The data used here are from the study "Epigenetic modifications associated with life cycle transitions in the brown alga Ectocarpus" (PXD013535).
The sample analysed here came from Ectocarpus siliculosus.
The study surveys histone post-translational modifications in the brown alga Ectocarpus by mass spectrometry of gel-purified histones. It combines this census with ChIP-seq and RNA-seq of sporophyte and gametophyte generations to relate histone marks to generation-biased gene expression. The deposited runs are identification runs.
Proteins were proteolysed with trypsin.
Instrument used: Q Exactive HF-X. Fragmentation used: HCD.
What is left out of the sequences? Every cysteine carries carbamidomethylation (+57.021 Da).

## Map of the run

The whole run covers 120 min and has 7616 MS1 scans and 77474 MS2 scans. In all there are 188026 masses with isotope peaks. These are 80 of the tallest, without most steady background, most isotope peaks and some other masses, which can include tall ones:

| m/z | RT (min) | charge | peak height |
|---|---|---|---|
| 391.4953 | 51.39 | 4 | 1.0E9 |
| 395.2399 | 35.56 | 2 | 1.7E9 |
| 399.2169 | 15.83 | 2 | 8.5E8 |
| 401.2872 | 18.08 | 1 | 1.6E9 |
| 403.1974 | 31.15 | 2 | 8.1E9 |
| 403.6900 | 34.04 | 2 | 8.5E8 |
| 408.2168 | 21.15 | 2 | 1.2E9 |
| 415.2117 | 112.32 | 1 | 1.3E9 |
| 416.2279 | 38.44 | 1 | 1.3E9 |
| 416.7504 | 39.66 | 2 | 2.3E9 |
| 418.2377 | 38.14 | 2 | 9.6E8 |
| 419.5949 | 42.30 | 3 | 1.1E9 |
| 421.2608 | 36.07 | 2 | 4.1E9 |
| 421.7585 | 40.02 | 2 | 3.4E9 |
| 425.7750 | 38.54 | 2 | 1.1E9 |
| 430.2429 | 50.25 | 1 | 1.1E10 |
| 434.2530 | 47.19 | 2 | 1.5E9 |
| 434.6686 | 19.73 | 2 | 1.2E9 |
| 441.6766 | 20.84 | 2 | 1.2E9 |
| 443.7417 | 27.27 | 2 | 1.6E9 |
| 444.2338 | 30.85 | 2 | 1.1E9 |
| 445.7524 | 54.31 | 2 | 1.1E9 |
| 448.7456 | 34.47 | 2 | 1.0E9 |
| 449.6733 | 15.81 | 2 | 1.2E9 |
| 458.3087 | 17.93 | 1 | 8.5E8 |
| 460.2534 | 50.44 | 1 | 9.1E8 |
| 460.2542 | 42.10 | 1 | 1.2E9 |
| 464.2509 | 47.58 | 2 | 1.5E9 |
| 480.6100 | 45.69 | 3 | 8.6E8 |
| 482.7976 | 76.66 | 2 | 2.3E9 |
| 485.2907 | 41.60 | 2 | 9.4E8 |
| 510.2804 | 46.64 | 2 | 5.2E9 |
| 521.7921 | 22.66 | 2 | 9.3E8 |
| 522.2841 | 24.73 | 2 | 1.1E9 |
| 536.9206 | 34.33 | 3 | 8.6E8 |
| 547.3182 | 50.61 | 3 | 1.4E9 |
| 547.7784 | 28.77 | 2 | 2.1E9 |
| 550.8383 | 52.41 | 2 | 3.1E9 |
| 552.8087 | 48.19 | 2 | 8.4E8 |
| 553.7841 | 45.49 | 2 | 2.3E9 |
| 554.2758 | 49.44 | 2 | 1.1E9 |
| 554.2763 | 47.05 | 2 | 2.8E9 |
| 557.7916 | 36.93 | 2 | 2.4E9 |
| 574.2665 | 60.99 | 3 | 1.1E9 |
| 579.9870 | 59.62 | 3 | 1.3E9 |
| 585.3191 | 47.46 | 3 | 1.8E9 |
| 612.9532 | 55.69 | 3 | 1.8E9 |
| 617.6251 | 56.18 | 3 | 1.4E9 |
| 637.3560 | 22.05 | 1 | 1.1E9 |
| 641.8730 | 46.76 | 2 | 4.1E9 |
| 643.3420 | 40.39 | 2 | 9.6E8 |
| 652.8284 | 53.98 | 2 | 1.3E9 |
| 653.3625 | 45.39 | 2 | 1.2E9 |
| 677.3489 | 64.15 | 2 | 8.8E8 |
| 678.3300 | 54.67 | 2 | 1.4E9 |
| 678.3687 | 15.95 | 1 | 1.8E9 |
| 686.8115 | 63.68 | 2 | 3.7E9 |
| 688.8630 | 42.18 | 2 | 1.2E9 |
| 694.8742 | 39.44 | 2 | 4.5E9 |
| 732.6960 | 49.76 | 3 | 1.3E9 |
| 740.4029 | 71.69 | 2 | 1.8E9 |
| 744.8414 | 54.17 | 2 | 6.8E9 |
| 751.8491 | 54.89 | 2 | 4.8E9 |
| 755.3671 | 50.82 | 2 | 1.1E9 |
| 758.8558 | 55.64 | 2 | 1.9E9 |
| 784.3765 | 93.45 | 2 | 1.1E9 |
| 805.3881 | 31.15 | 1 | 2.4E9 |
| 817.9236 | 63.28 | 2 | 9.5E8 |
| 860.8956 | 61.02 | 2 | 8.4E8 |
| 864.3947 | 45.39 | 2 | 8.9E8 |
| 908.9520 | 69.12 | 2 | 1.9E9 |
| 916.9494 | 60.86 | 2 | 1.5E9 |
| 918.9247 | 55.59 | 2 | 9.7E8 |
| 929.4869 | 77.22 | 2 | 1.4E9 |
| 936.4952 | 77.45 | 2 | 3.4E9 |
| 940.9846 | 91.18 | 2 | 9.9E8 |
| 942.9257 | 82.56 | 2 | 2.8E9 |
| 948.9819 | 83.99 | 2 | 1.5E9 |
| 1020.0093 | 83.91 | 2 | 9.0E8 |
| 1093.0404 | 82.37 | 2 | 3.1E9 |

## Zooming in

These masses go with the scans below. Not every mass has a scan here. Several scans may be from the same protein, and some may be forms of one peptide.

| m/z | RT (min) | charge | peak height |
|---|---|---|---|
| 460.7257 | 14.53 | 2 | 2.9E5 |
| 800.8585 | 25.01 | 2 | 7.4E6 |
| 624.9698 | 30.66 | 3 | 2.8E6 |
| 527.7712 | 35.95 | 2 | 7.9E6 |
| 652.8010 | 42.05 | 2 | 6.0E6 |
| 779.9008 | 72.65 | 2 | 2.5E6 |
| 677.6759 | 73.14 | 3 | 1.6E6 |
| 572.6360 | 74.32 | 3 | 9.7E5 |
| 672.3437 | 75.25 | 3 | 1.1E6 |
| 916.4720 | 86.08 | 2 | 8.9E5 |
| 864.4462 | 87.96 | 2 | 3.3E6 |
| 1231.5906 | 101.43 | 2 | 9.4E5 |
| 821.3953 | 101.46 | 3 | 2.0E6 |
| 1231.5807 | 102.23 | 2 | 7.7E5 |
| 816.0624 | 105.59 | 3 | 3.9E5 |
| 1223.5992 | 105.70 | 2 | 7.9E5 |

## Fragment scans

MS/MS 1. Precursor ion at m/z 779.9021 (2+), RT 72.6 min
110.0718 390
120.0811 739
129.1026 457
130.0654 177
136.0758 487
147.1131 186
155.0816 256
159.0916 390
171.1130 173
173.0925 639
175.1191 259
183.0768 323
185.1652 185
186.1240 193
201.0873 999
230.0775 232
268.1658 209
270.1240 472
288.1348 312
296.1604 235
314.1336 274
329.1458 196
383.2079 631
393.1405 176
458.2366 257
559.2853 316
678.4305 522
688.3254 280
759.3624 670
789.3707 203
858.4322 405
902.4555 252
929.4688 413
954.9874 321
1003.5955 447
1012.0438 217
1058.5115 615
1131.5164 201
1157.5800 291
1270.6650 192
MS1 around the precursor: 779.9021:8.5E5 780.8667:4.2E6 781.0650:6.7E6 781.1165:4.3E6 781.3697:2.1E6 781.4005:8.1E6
Interpretation: WTLVEAVAETPEGR isolated at M+1
Conf.: 99%
Next best: none
From: HTH La-type RNA-binding domain-containing protein (Esi_0028_0159, D8LK53)
Annotation:
* 159.0916 = immonium W
* 175.1191 = y1
* 270.1240 = b2-H2O
* 288.1348 = b2
* 383.2079 = b3-H2O
* 458.2366 = y4
* 559.2853 = y5
* 688.3254 = y6
* 759.3624 = y7
* 858.4322 = y8
* 929.4688 = y9
* 1058.5115 = y10
* 1157.5800 = y11
* 1270.6650 = y12

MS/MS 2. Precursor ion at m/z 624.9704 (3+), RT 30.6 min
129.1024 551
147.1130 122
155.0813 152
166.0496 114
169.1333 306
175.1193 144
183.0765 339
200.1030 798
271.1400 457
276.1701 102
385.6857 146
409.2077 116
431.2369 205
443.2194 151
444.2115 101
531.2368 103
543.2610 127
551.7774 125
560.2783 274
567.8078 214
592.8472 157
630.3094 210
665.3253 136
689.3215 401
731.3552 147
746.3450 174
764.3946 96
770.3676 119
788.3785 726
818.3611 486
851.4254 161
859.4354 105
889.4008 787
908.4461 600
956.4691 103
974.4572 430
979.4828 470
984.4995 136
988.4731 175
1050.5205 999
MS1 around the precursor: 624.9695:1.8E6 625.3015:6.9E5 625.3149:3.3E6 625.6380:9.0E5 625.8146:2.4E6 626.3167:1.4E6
Interpretation: KEGD[Methyl]SVTGPVAEEEQQR
Conf.: 50%
Next best: KE[Methyl]GDSVTGPVAEEEQQR, probability 35%
From: HTH La-type RNA-binding domain-containing protein (Esi_0028_0159, D8LK53)
Annotation (best match):
* 175.1193 = y1
* 385.6857 = b8-H2O++
* 431.2369 = y3
* 443.2194 = b9++
* 444.2115 = b4
* 531.2368 = b5
* 543.2610 = y9++
* 560.2783 = y4
* 630.3094 = b6
* 689.3215 = y5
* 731.3552 = b7
* 770.3676 = b8-H2O
* 788.3785 = b8
* 818.3611 = y6
* 889.4008 = y7
* 984.4995 = b10
* 988.4731 = y8

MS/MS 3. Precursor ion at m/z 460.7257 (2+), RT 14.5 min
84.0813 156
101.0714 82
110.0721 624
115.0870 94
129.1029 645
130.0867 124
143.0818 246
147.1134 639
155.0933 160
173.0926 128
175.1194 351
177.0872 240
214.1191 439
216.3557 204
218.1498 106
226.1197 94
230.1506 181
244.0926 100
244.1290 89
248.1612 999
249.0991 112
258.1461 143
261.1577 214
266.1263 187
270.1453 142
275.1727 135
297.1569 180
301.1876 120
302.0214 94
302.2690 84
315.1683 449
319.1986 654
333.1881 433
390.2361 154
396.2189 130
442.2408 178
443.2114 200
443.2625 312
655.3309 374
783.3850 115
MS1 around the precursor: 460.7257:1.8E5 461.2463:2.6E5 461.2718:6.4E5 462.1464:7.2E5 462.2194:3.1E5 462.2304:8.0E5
Interpretation: HQSHAGQR
Conf.: 90%
Next best: none
From: HTH La-type RNA-binding domain-containing protein (Esi_0028_0159, D8LK53)
Annotation:
* 101.0714 = immonium Q
* 110.0721 = immonium H
* 175.1194 = y1
* 249.0991 = b2-NH3
* 266.1263 = b2
* 655.3309 = y6
* 783.3850 = y7

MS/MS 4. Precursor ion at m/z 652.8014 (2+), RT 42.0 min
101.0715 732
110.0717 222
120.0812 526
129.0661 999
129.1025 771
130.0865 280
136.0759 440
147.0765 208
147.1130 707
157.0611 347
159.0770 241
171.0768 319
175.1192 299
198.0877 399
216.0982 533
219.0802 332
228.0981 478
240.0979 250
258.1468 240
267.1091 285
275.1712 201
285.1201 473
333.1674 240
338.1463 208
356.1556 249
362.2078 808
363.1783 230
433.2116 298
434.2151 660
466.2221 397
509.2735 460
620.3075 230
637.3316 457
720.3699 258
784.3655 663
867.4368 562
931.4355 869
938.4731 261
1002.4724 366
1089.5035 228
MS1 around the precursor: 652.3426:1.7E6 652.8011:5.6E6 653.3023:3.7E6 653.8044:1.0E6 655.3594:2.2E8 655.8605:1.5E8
Interpretation: QSSAHTQ[Deamidated]TCKR
Conf.: 40%
Next best: none
From: Pescadillo homolog (Esi_0088_0044, D7G8B4), if the peptide is right
Annotation:
* 101.0715 = a1
* 110.0717 = immonium H
* 175.1192 = y1
* 198.0877 = b2-H2O
* 216.0982 = b2
* 285.1201 = b3-H2O
* 356.1556 = b4-H2O
* 466.2221 = y7++
* 931.4355 = y7
* 1002.4724 = y8
* 1089.5035 = y9

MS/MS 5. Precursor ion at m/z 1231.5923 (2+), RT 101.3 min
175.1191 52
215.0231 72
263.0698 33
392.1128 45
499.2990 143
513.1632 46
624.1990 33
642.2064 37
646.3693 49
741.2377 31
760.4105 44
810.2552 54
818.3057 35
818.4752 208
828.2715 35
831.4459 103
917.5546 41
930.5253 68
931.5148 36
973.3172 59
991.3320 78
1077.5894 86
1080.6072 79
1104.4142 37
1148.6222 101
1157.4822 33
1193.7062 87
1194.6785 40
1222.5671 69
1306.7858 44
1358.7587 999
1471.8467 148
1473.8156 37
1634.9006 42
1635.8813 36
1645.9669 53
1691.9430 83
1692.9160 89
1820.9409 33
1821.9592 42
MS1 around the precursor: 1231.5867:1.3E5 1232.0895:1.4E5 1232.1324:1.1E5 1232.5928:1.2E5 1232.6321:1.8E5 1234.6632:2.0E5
Interpretation: SYM[Oxidation]DEEGYIPIAFVANFPGVAR
Conf.: 99%
Next best: none
From: HTH La-type RNA-binding domain-containing protein (Esi_0028_0159, D8LK53)
Annotation:
* 175.1191 = y1
* 263.0698 = int(M[Oxidation]D)
* 392.1128 = int(M[Oxidation]DE)
* 499.2990 = y5
* 513.1632 = b4
* 624.1990 = b5-H2O
* 642.2064 = b5
* 646.3693 = y6
* 760.4105 = y7
* 810.2552 = b7-H2O
* 828.2715 = b7
* 831.4459 = y8
* 930.5253 = y9
* 973.3172 = b8-H2O
* 991.3320 = b8
* 1077.5894 = y10
* 1104.4142 = b9
* 1148.6222 = y11
* 1222.5671 = parent-H2O++
* 1358.7587 = y13
* 1471.8467 = y14
* 1634.9006 = y15
* 1691.9430 = y16
* 1820.9409 = y17
* 1821.9592 = y17 M+1
Probably mixed in: LESEEDDPELIIYVPFTQVVK (2+), giving b7 818.3057, y7 818.4752, y9 1080.6072, b10 1157.4822, y11 1306.7858, y14 1645.9669

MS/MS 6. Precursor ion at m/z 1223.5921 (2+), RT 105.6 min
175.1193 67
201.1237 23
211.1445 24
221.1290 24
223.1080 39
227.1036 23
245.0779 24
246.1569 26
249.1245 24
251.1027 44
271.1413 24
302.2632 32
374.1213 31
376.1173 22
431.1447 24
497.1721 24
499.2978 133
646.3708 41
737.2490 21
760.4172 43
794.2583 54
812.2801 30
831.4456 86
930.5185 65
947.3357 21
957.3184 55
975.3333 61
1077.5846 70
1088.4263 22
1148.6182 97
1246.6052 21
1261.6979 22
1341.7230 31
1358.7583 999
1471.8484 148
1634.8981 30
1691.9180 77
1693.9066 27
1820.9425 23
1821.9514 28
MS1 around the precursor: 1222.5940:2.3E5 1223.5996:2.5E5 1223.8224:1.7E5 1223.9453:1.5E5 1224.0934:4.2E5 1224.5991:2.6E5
Relative to scan 5, the neutral mass is about 16.00 Da lighter. Recurring here: that scan's y9, y10, y11, y13, y14, y15, y16 and y17. Shifted by that mass: that scan's b4 to 497.1721, b7 to 812.2801, b8 to 975.3333, b9 to 1088.4263.
Interpretation: SYMDEEGYIPIAFVANFPGVAR
Conf.: 99%
Next best: none
From: HTH La-type RNA-binding domain-containing protein (Esi_0028_0159, D8LK53)
Annotation:
* 175.1193 = y1
* 211.1445 = int(IP)
* 223.1080 = a2
* 245.0779 = int(DE)
* 246.1569 = y2
* 251.1027 = b2
* 374.1213 = int(DEE)
* 376.1173 = int(MDE)
* 497.1721 = b4
* 499.2978 = y5
* 646.3708 = y6
* 737.2490 = b6-H2O
* 760.4172 = y7
* 794.2583 = b7-H2O
* 812.2801 = b7
* 831.4456 = y8
* 930.5185 = y9
* 957.3184 = b8-H2O
* 975.3333 = b8
* 1077.5846 = y10
* 1088.4263 = b9
* 1148.6182 = y11
* 1261.6979 = y12
* 1341.7230 = y13-NH3
* 1358.7583 = y13
* 1471.8484 = y14
* 1634.8981 = y15
* 1691.9180 = y16
* 1820.9425 = y17
* 1821.9514 = y17 M+1

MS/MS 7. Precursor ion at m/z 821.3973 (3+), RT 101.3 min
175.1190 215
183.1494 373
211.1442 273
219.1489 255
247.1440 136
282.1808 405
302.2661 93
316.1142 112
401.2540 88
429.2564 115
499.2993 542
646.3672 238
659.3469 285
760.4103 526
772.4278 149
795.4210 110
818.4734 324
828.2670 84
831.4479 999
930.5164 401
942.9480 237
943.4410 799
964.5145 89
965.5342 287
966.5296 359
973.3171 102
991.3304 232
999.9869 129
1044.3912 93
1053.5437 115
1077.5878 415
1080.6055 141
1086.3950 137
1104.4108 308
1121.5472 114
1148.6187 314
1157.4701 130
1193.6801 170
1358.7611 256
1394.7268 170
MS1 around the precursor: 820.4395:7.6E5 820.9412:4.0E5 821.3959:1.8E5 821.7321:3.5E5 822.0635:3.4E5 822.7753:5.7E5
Same neutral mass as scan 5, at another charge and at about the same time. Shared peaks include that scan's y5, y6, y7, y8, y9, y10, y11 and y13.
Interpretation: SYM[Oxidation]DEEGYIPIAFVANFPGVAR
Conf.: 99%
Next best: none
From: HTH La-type RNA-binding domain-containing protein (Esi_0028_0159, D8LK53)
Annotation:
* 175.1190 = y1
* 183.1494 = int(IP-CO)
* 211.1442 = int(IP)
* 219.1489 = int(FV-CO)
* 247.1440 = int(FV)
* 282.1808 = int(PIA)
* 316.1142 = int(EEG)
* 499.2993 = y5
* 646.3672 = y6
* 760.4103 = y7
* 828.2670 = b7
* 831.4479 = y8
* 930.5164 = y9
* 973.3171 = b8-H2O
* 991.3304 = b8
* 1077.5878 = y10
* 1104.4108 = b9
* 1148.6187 = y11
* 1358.7611 = y13

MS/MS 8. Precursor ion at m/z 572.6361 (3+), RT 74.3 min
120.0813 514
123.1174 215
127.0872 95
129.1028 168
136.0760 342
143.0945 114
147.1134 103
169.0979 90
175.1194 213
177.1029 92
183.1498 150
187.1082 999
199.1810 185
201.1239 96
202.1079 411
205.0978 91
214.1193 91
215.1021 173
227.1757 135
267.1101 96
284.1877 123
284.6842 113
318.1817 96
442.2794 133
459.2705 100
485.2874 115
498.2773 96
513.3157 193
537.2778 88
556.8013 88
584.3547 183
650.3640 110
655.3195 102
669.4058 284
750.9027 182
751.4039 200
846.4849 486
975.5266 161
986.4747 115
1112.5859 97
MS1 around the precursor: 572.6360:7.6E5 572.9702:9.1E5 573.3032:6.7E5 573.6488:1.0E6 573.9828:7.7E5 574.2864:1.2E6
Interpretation: DVGFLAHEPVLQSFR isolated at M+1
Conf.: 99%
Next best: none
From: Pescadillo homolog (Esi_0088_0044, D7G8B4)
Annotation:
* 120.0813 = immonium F
* 175.1194 = y1
* 177.1029 = int(GF-CO)
* 187.1082 = a2
* 205.0978 = int(GF)
* 215.1021 = b2
* 267.1101 = int(HE)
* 318.1817 = int(GFL)
* 537.2778 = y4
* 556.8013 = y9++
* 650.3640 = y5
* 750.9027 = y13++
* 751.4039 = y13++ M+1
* 846.4849 = y7
* 975.5266 = y8
* 1112.5859 = y9

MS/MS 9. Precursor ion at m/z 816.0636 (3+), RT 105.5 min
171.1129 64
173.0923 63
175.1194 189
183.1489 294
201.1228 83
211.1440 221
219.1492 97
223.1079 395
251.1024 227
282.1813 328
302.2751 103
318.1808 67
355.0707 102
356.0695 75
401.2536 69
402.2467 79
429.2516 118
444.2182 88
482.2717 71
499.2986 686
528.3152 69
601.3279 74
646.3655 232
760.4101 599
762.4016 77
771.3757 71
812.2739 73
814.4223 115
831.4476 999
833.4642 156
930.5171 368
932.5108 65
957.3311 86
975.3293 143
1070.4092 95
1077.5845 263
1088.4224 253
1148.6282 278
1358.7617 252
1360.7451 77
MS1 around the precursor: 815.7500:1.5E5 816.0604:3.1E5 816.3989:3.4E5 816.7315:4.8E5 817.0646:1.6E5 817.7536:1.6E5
Same neutral mass as scan 6, in a different charge state and at about the same time. The peaks in common include scan 6's y5, y6, y7, y8, y9, y10, y11 and y13.
Interpretation: SYMDEEGYIPIAFVANFPGVAR
Conf.: 99%
Next best: none
From: HTH La-type RNA-binding domain-containing protein (Esi_0028_0159, D8LK53)
Annotation:
* 171.1129 = int(VA)
* 175.1194 = y1
* 183.1489 = int(IP-CO)
* 211.1440 = int(IP)
* 223.1079 = a2
* 251.1024 = b2
* 282.1813 = int(PIA)
* 318.1808 = int(AFV)
* 402.2467 = y4
* 429.2516 = int(PIAF)
* 482.2717 = y5-NH3
* 499.2986 = y5
* 528.3152 = int(PIAFV)
* 646.3655 = y6
* 760.4101 = y7
* 812.2739 = b7
* 814.4223 = y8-NH3
* 831.4476 = y8
* 930.5171 = y9
* 957.3311 = b8-H2O
* 975.3293 = b8
* 1070.4092 = b9-H2O
* 1077.5845 = y10
* 1088.4224 = b9
* 1148.6282 = y11
* 1358.7617 = y13

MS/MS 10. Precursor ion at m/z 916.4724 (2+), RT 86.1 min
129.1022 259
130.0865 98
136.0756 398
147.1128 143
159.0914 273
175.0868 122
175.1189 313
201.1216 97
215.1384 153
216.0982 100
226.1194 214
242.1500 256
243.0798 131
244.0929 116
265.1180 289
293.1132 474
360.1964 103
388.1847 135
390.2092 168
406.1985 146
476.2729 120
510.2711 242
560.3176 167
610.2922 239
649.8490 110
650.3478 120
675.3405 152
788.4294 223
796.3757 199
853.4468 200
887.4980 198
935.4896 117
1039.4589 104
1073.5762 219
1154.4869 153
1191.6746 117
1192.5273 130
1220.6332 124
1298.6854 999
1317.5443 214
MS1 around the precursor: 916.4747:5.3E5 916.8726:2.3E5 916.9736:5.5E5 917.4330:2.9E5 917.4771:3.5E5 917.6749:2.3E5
Interpretation: EYLQPQWVLDSLNAR
Conf.: 99%
Next best: none
From: Pescadillo homolog (Esi_0088_0044, D7G8B4)
Annotation:
* 136.0756 = immonium Y
* 159.0914 = immonium W
* 175.1189 = y1
* 226.1194 = int(QP)
* 242.1500 = int(LQ)
* 265.1180 = a2
* 293.1132 = b2
* 360.1964 = y3
* 388.1847 = b3-H2O
* 406.1985 = b3
* 560.3176 = y5
* 649.8490 = y11++
* 650.3478 = y11++ M+1
* 675.3405 = y6
* 788.4294 = y7
* 887.4980 = y8
* 1073.5762 = y9
* 1298.6854 = y11

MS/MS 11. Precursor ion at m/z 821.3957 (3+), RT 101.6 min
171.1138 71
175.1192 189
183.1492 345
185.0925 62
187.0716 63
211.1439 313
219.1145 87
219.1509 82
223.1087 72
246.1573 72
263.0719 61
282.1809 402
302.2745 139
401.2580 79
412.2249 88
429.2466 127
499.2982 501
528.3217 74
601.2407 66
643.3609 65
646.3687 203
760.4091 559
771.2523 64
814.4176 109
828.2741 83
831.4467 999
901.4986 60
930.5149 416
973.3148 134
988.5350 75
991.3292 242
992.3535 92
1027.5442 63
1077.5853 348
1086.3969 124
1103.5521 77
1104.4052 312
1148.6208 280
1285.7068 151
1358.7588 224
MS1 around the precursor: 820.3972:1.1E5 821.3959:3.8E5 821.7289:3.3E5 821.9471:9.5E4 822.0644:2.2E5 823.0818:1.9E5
The same neutral mass as scan 5, at another charge and at about the same time. Recurring here: scan 5's y5, y6, y7, y8, y9, y10, y11 and y13.
Interpretation: SYM[Oxidation]DEEGYIPIAFVANFPGVAR
Conf.: 99%
Next best: none
From: HTH La-type RNA-binding domain-containing protein (Esi_0028_0159, D8LK53)
Annotation:
* 171.1138 = int(VA)
* 175.1192 = y1
* 183.1492 = int(IP-CO)
* 187.0716 = int(EG)
* 211.1439 = int(IP)
* 219.1145 = int(AF)
* 223.1087 = a2
* 246.1573 = y2
* 263.0719 = int(M[Oxidation]D)
* 282.1809 = int(PIA)
* 429.2466 = int(PIAF)
* 499.2982 = y5
* 528.3217 = int(PIAFV)
* 646.3687 = y6
* 760.4091 = y7
* 771.2523 = b6
* 814.4176 = y8-NH3
* 828.2741 = b7
* 831.4467 = y8
* 930.5149 = y9
* 973.3148 = b8-H2O
* 991.3292 = b8
* 1077.5853 = y10
* 1148.6208 = y11
* 1358.7588 = y13

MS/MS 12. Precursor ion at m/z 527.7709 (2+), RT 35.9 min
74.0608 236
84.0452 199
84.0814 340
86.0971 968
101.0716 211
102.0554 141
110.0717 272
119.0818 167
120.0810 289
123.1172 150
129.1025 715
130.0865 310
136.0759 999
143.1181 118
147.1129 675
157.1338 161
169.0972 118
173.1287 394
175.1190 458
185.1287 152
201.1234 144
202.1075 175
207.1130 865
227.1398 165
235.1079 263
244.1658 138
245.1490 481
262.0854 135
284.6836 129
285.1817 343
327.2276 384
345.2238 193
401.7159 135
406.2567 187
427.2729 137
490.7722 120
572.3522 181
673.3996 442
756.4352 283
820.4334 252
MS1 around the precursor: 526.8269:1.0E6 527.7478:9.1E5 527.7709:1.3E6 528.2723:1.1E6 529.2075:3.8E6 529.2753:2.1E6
Interpretation: AYM[Oxidation]TNLAVR
Conf.: 99%
Next best: none
From: HTH La-type RNA-binding domain-containing protein (Esi_0028_0159, D8LK53)
Annotation:
* 74.0608 = immonium T
* 86.0971 = immonium L/I
* 136.0759 = immonium Y
* 175.1190 = y1
* 207.1130 = a2
* 235.1079 = b2
* 345.2238 = y3
* 401.7159 = y7-H2O++
* 572.3522 = y5
* 673.3996 = y6
* 756.4352 = y7-CH4SO
* 820.4334 = y7

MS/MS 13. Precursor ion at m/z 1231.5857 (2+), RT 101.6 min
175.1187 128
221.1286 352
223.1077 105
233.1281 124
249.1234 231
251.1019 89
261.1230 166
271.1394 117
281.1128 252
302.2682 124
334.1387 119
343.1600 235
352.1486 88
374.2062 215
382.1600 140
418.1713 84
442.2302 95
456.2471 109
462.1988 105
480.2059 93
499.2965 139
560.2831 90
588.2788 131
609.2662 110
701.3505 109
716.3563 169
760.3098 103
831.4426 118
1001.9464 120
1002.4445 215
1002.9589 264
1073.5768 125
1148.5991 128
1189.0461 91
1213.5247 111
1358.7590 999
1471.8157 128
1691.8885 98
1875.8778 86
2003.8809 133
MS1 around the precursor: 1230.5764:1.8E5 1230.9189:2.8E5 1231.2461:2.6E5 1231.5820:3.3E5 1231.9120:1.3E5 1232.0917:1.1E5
The same neutral mass as scan 11, in a different charge state and at about the same time. Shared peaks include that scan's y1, y5, y8, y11 and y13.
Interpretation: SYM[Oxidation]DEEGYIPIAFVANFPGVAR
Conf.: 90%
Next best: none
From: HTH La-type RNA-binding domain-containing protein (Esi_0028_0159, D8LK53)
Annotation:
* 175.1187 = y1
* 223.1077 = a2
* 251.1019 = b2
* 334.1387 = b3-CH4SO
* 374.2062 = int(YIP)
* 499.2965 = y5
* 831.4426 = y8
* 1148.5991 = y11
* 1358.7590 = y13
* 1471.8157 = y14

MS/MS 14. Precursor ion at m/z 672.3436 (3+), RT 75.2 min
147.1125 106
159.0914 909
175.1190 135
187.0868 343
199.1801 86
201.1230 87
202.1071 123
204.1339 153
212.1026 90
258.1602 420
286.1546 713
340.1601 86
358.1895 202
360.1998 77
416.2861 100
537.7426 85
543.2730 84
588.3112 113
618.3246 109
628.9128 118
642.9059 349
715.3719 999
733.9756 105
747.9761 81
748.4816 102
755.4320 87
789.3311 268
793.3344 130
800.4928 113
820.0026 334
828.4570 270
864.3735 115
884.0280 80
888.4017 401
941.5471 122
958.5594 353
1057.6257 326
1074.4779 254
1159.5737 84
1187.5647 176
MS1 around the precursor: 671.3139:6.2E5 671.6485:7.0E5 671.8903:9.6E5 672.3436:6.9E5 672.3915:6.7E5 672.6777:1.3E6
Interpretation: MREGWEVWLLPNQATGK
Conf.: 99%
Next best: none
From: HTH La-type RNA-binding domain-containing protein (Esi_0028_0159, D8LK53)
Annotation:
* 147.1125 = y1
* 159.0914 = immonium W
* 204.1339 = y2
* 212.1026 = int(PN)
* 258.1602 = int(VW-CO)
* 286.1546 = int(VW)
* 340.1601 = int(PNQ)
* 358.1895 = y7++
* 537.7426 = b8++
* 618.3246 = y6
* 715.3719 = y7
* 789.3311 = b6
* 828.4570 = y8
* 888.4017 = b7
* 941.5471 = y9
* 1074.4779 = b8
* 1159.5737 = a9
* 1187.5647 = b9

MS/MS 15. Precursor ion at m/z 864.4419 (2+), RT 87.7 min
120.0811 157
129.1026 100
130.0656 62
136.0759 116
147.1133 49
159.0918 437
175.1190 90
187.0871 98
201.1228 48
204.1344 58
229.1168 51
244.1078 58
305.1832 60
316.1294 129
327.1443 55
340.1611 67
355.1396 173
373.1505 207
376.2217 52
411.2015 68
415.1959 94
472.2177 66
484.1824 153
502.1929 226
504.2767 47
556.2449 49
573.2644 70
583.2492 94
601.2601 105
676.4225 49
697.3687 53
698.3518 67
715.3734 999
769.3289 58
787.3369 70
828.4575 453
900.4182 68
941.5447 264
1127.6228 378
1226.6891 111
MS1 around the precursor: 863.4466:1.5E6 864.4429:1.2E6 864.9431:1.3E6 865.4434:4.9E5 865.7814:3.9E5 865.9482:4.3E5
Against scan 14, the neutral mass is about 287.14 Da lighter. Recurring here: that scan's y1, y2, y7, y8 and y9. Moved by the same mass: that scan's b6 to 502.1929 (b4 here), b7 to 601.2601 (b5 here), b8 to 787.3369 (b6 here), b9 to 900.4182 (b7 here).
Interpretation: EGWEVWLLPNQATGK
Conf.: 99%
Next best: none
From: HTH La-type RNA-binding domain-containing protein (Esi_0028_0159, D8LK53)
Annotation:
* 129.1026 = y1-H2O
* 147.1133 = y1
* 159.0918 = immonium W
* 201.1228 = int(EV-CO)
* 204.1344 = y2
* 229.1168 = int(EV)
* 244.1078 = int(GW)
* 305.1832 = y3
* 316.1294 = int(WE)
* 340.1611 = int(PNQ)
* 355.1396 = b3-H2O
* 373.1505 = b3
* 376.2217 = y4
* 411.2015 = int(PNQA)
* 415.1959 = int(WEV)
* 472.2177 = int(GWEV)
* 484.1824 = b4-H2O
* 502.1929 = b4
* 504.2767 = y5
* 573.2644 = a5
* 583.2492 = b5-H2O
* 601.2601 = b5
* 697.3687 = y7-H2O
* 698.3518 = y7-NH3
* 715.3734 = y7
* 769.3289 = b6-H2O
* 787.3369 = b6
* 828.4575 = y8
* 900.4182 = b7
* 941.5447 = y9
* 1127.6228 = y10
* 1226.6891 = y11

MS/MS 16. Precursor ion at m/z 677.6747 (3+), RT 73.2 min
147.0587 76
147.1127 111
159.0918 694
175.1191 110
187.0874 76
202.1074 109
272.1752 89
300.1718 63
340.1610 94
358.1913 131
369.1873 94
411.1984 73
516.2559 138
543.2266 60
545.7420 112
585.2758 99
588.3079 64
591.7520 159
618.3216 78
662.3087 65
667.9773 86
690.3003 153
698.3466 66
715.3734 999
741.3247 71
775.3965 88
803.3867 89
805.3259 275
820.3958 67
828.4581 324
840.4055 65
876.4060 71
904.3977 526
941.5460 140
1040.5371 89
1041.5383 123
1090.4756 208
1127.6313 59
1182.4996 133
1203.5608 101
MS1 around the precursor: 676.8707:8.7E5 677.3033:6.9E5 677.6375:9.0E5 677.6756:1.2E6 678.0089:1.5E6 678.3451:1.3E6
Relative to scan 14, the neutral mass is about 15.99 Da heavier. Shared peaks include scan 14's y1, y6, y7, y7++, y8 and y9. Shifted by that mass, divided by the ion's charge: scan 14's b6 to 805.3259, b7 to 904.3977, b8 to 1090.4756, b8++ to 545.7420, b9 to 1203.5608.
Interpretation: M[Oxidation]REGWEVWLLPNQATGK
Conf.: 90%
Next best: none
From: HTH La-type RNA-binding domain-containing protein (Esi_0028_0159, D8LK53)
Annotation:
* 147.1127 = y1
* 159.0918 = immonium W
* 272.1752 = int(WL-CO)
* 300.1718 = int(WL)
* 340.1610 = int(PNQ)
* 358.1913 = y7++
* 369.1873 = b3-CH4SO
* 411.1984 = int(PNQA)
* 545.7420 = b8++
* 618.3216 = y6
* 698.3466 = y7-NH3
* 715.3734 = y7
* 805.3259 = b6
* 828.4581 = y8
* 840.4055 = b7-CH4SO
* 876.4060 = a7
* 904.3977 = b7
* 941.5460 = y9
* 1090.4756 = b8
* 1203.5608 = b9

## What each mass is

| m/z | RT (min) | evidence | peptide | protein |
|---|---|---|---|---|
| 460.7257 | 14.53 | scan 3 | HQSHAGQR | HTH La-type RNA-binding domain-containing protein (D8LK53) |
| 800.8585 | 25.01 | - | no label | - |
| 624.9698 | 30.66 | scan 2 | KEGD[Methyl]SVTGPVAEEEQQR (site uncertain) | HTH La-type RNA-binding domain-containing protein (D8LK53) |
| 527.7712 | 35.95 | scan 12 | AYM[Oxidation]TNLAVR | HTH La-type RNA-binding domain-containing protein (D8LK53) |
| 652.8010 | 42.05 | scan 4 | QSSAHTQ[Deamidated]TCKR (only a guess) | Pescadillo homolog (D7G8B4), if the peptide is right |
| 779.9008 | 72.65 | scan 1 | WTLVEAVAETPEGR isolated at M+1 | HTH La-type RNA-binding domain-containing protein (D8LK53) |
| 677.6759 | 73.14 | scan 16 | M[Oxidation]REGWEVWLLPNQATGK | HTH La-type RNA-binding domain-containing protein (D8LK53) |
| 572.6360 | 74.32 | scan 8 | DVGFLAHEPVLQSFR isolated at M+1 | Pescadillo homolog (D7G8B4) |
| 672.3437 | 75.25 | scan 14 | MREGWEVWLLPNQATGK | HTH La-type RNA-binding domain-containing protein (D8LK53) |
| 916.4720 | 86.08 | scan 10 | EYLQPQWVLDSLNAR | Pescadillo homolog (D7G8B4) |
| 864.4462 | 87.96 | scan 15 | EGWEVWLLPNQATGK | HTH La-type RNA-binding domain-containing protein (D8LK53) |
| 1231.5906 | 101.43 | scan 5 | SYM[Oxidation]DEEGYIPIAFVANFPGVAR | HTH La-type RNA-binding domain-containing protein (D8LK53) |
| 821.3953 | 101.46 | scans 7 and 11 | SYM[Oxidation]DEEGYIPIAFVANFPGVAR | HTH La-type RNA-binding domain-containing protein (D8LK53) |
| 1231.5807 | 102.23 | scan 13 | SYM[Oxidation]DEEGYIPIAFVANFPGVAR | HTH La-type RNA-binding domain-containing protein (D8LK53) |
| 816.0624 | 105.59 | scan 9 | SYMDEEGYIPIAFVANFPGVAR | HTH La-type RNA-binding domain-containing protein (D8LK53) |
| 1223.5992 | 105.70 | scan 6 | SYMDEEGYIPIAFVANFPGVAR | HTH La-type RNA-binding domain-containing protein (D8LK53) |

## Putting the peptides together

- Scans 1, 2, 3, 5, 6, 7, 9, 11, 12, 13, 14, 15 and 16: 7 peptides of HTH La-type RNA-binding domain-containing protein (Esi_0028_0159, D8LK53). These scans cover residues 19-32, 36-43, 127-135, 154-175, 204-220 and 282-298 of its 378 residues.
- Scans 8 and 10: 2 peptides of Pescadillo homolog (Esi_0088_0044, D7G8B4). These scans cover residues 97-111 and 492-506 of its 754 residues. Scan 4 may belong here too.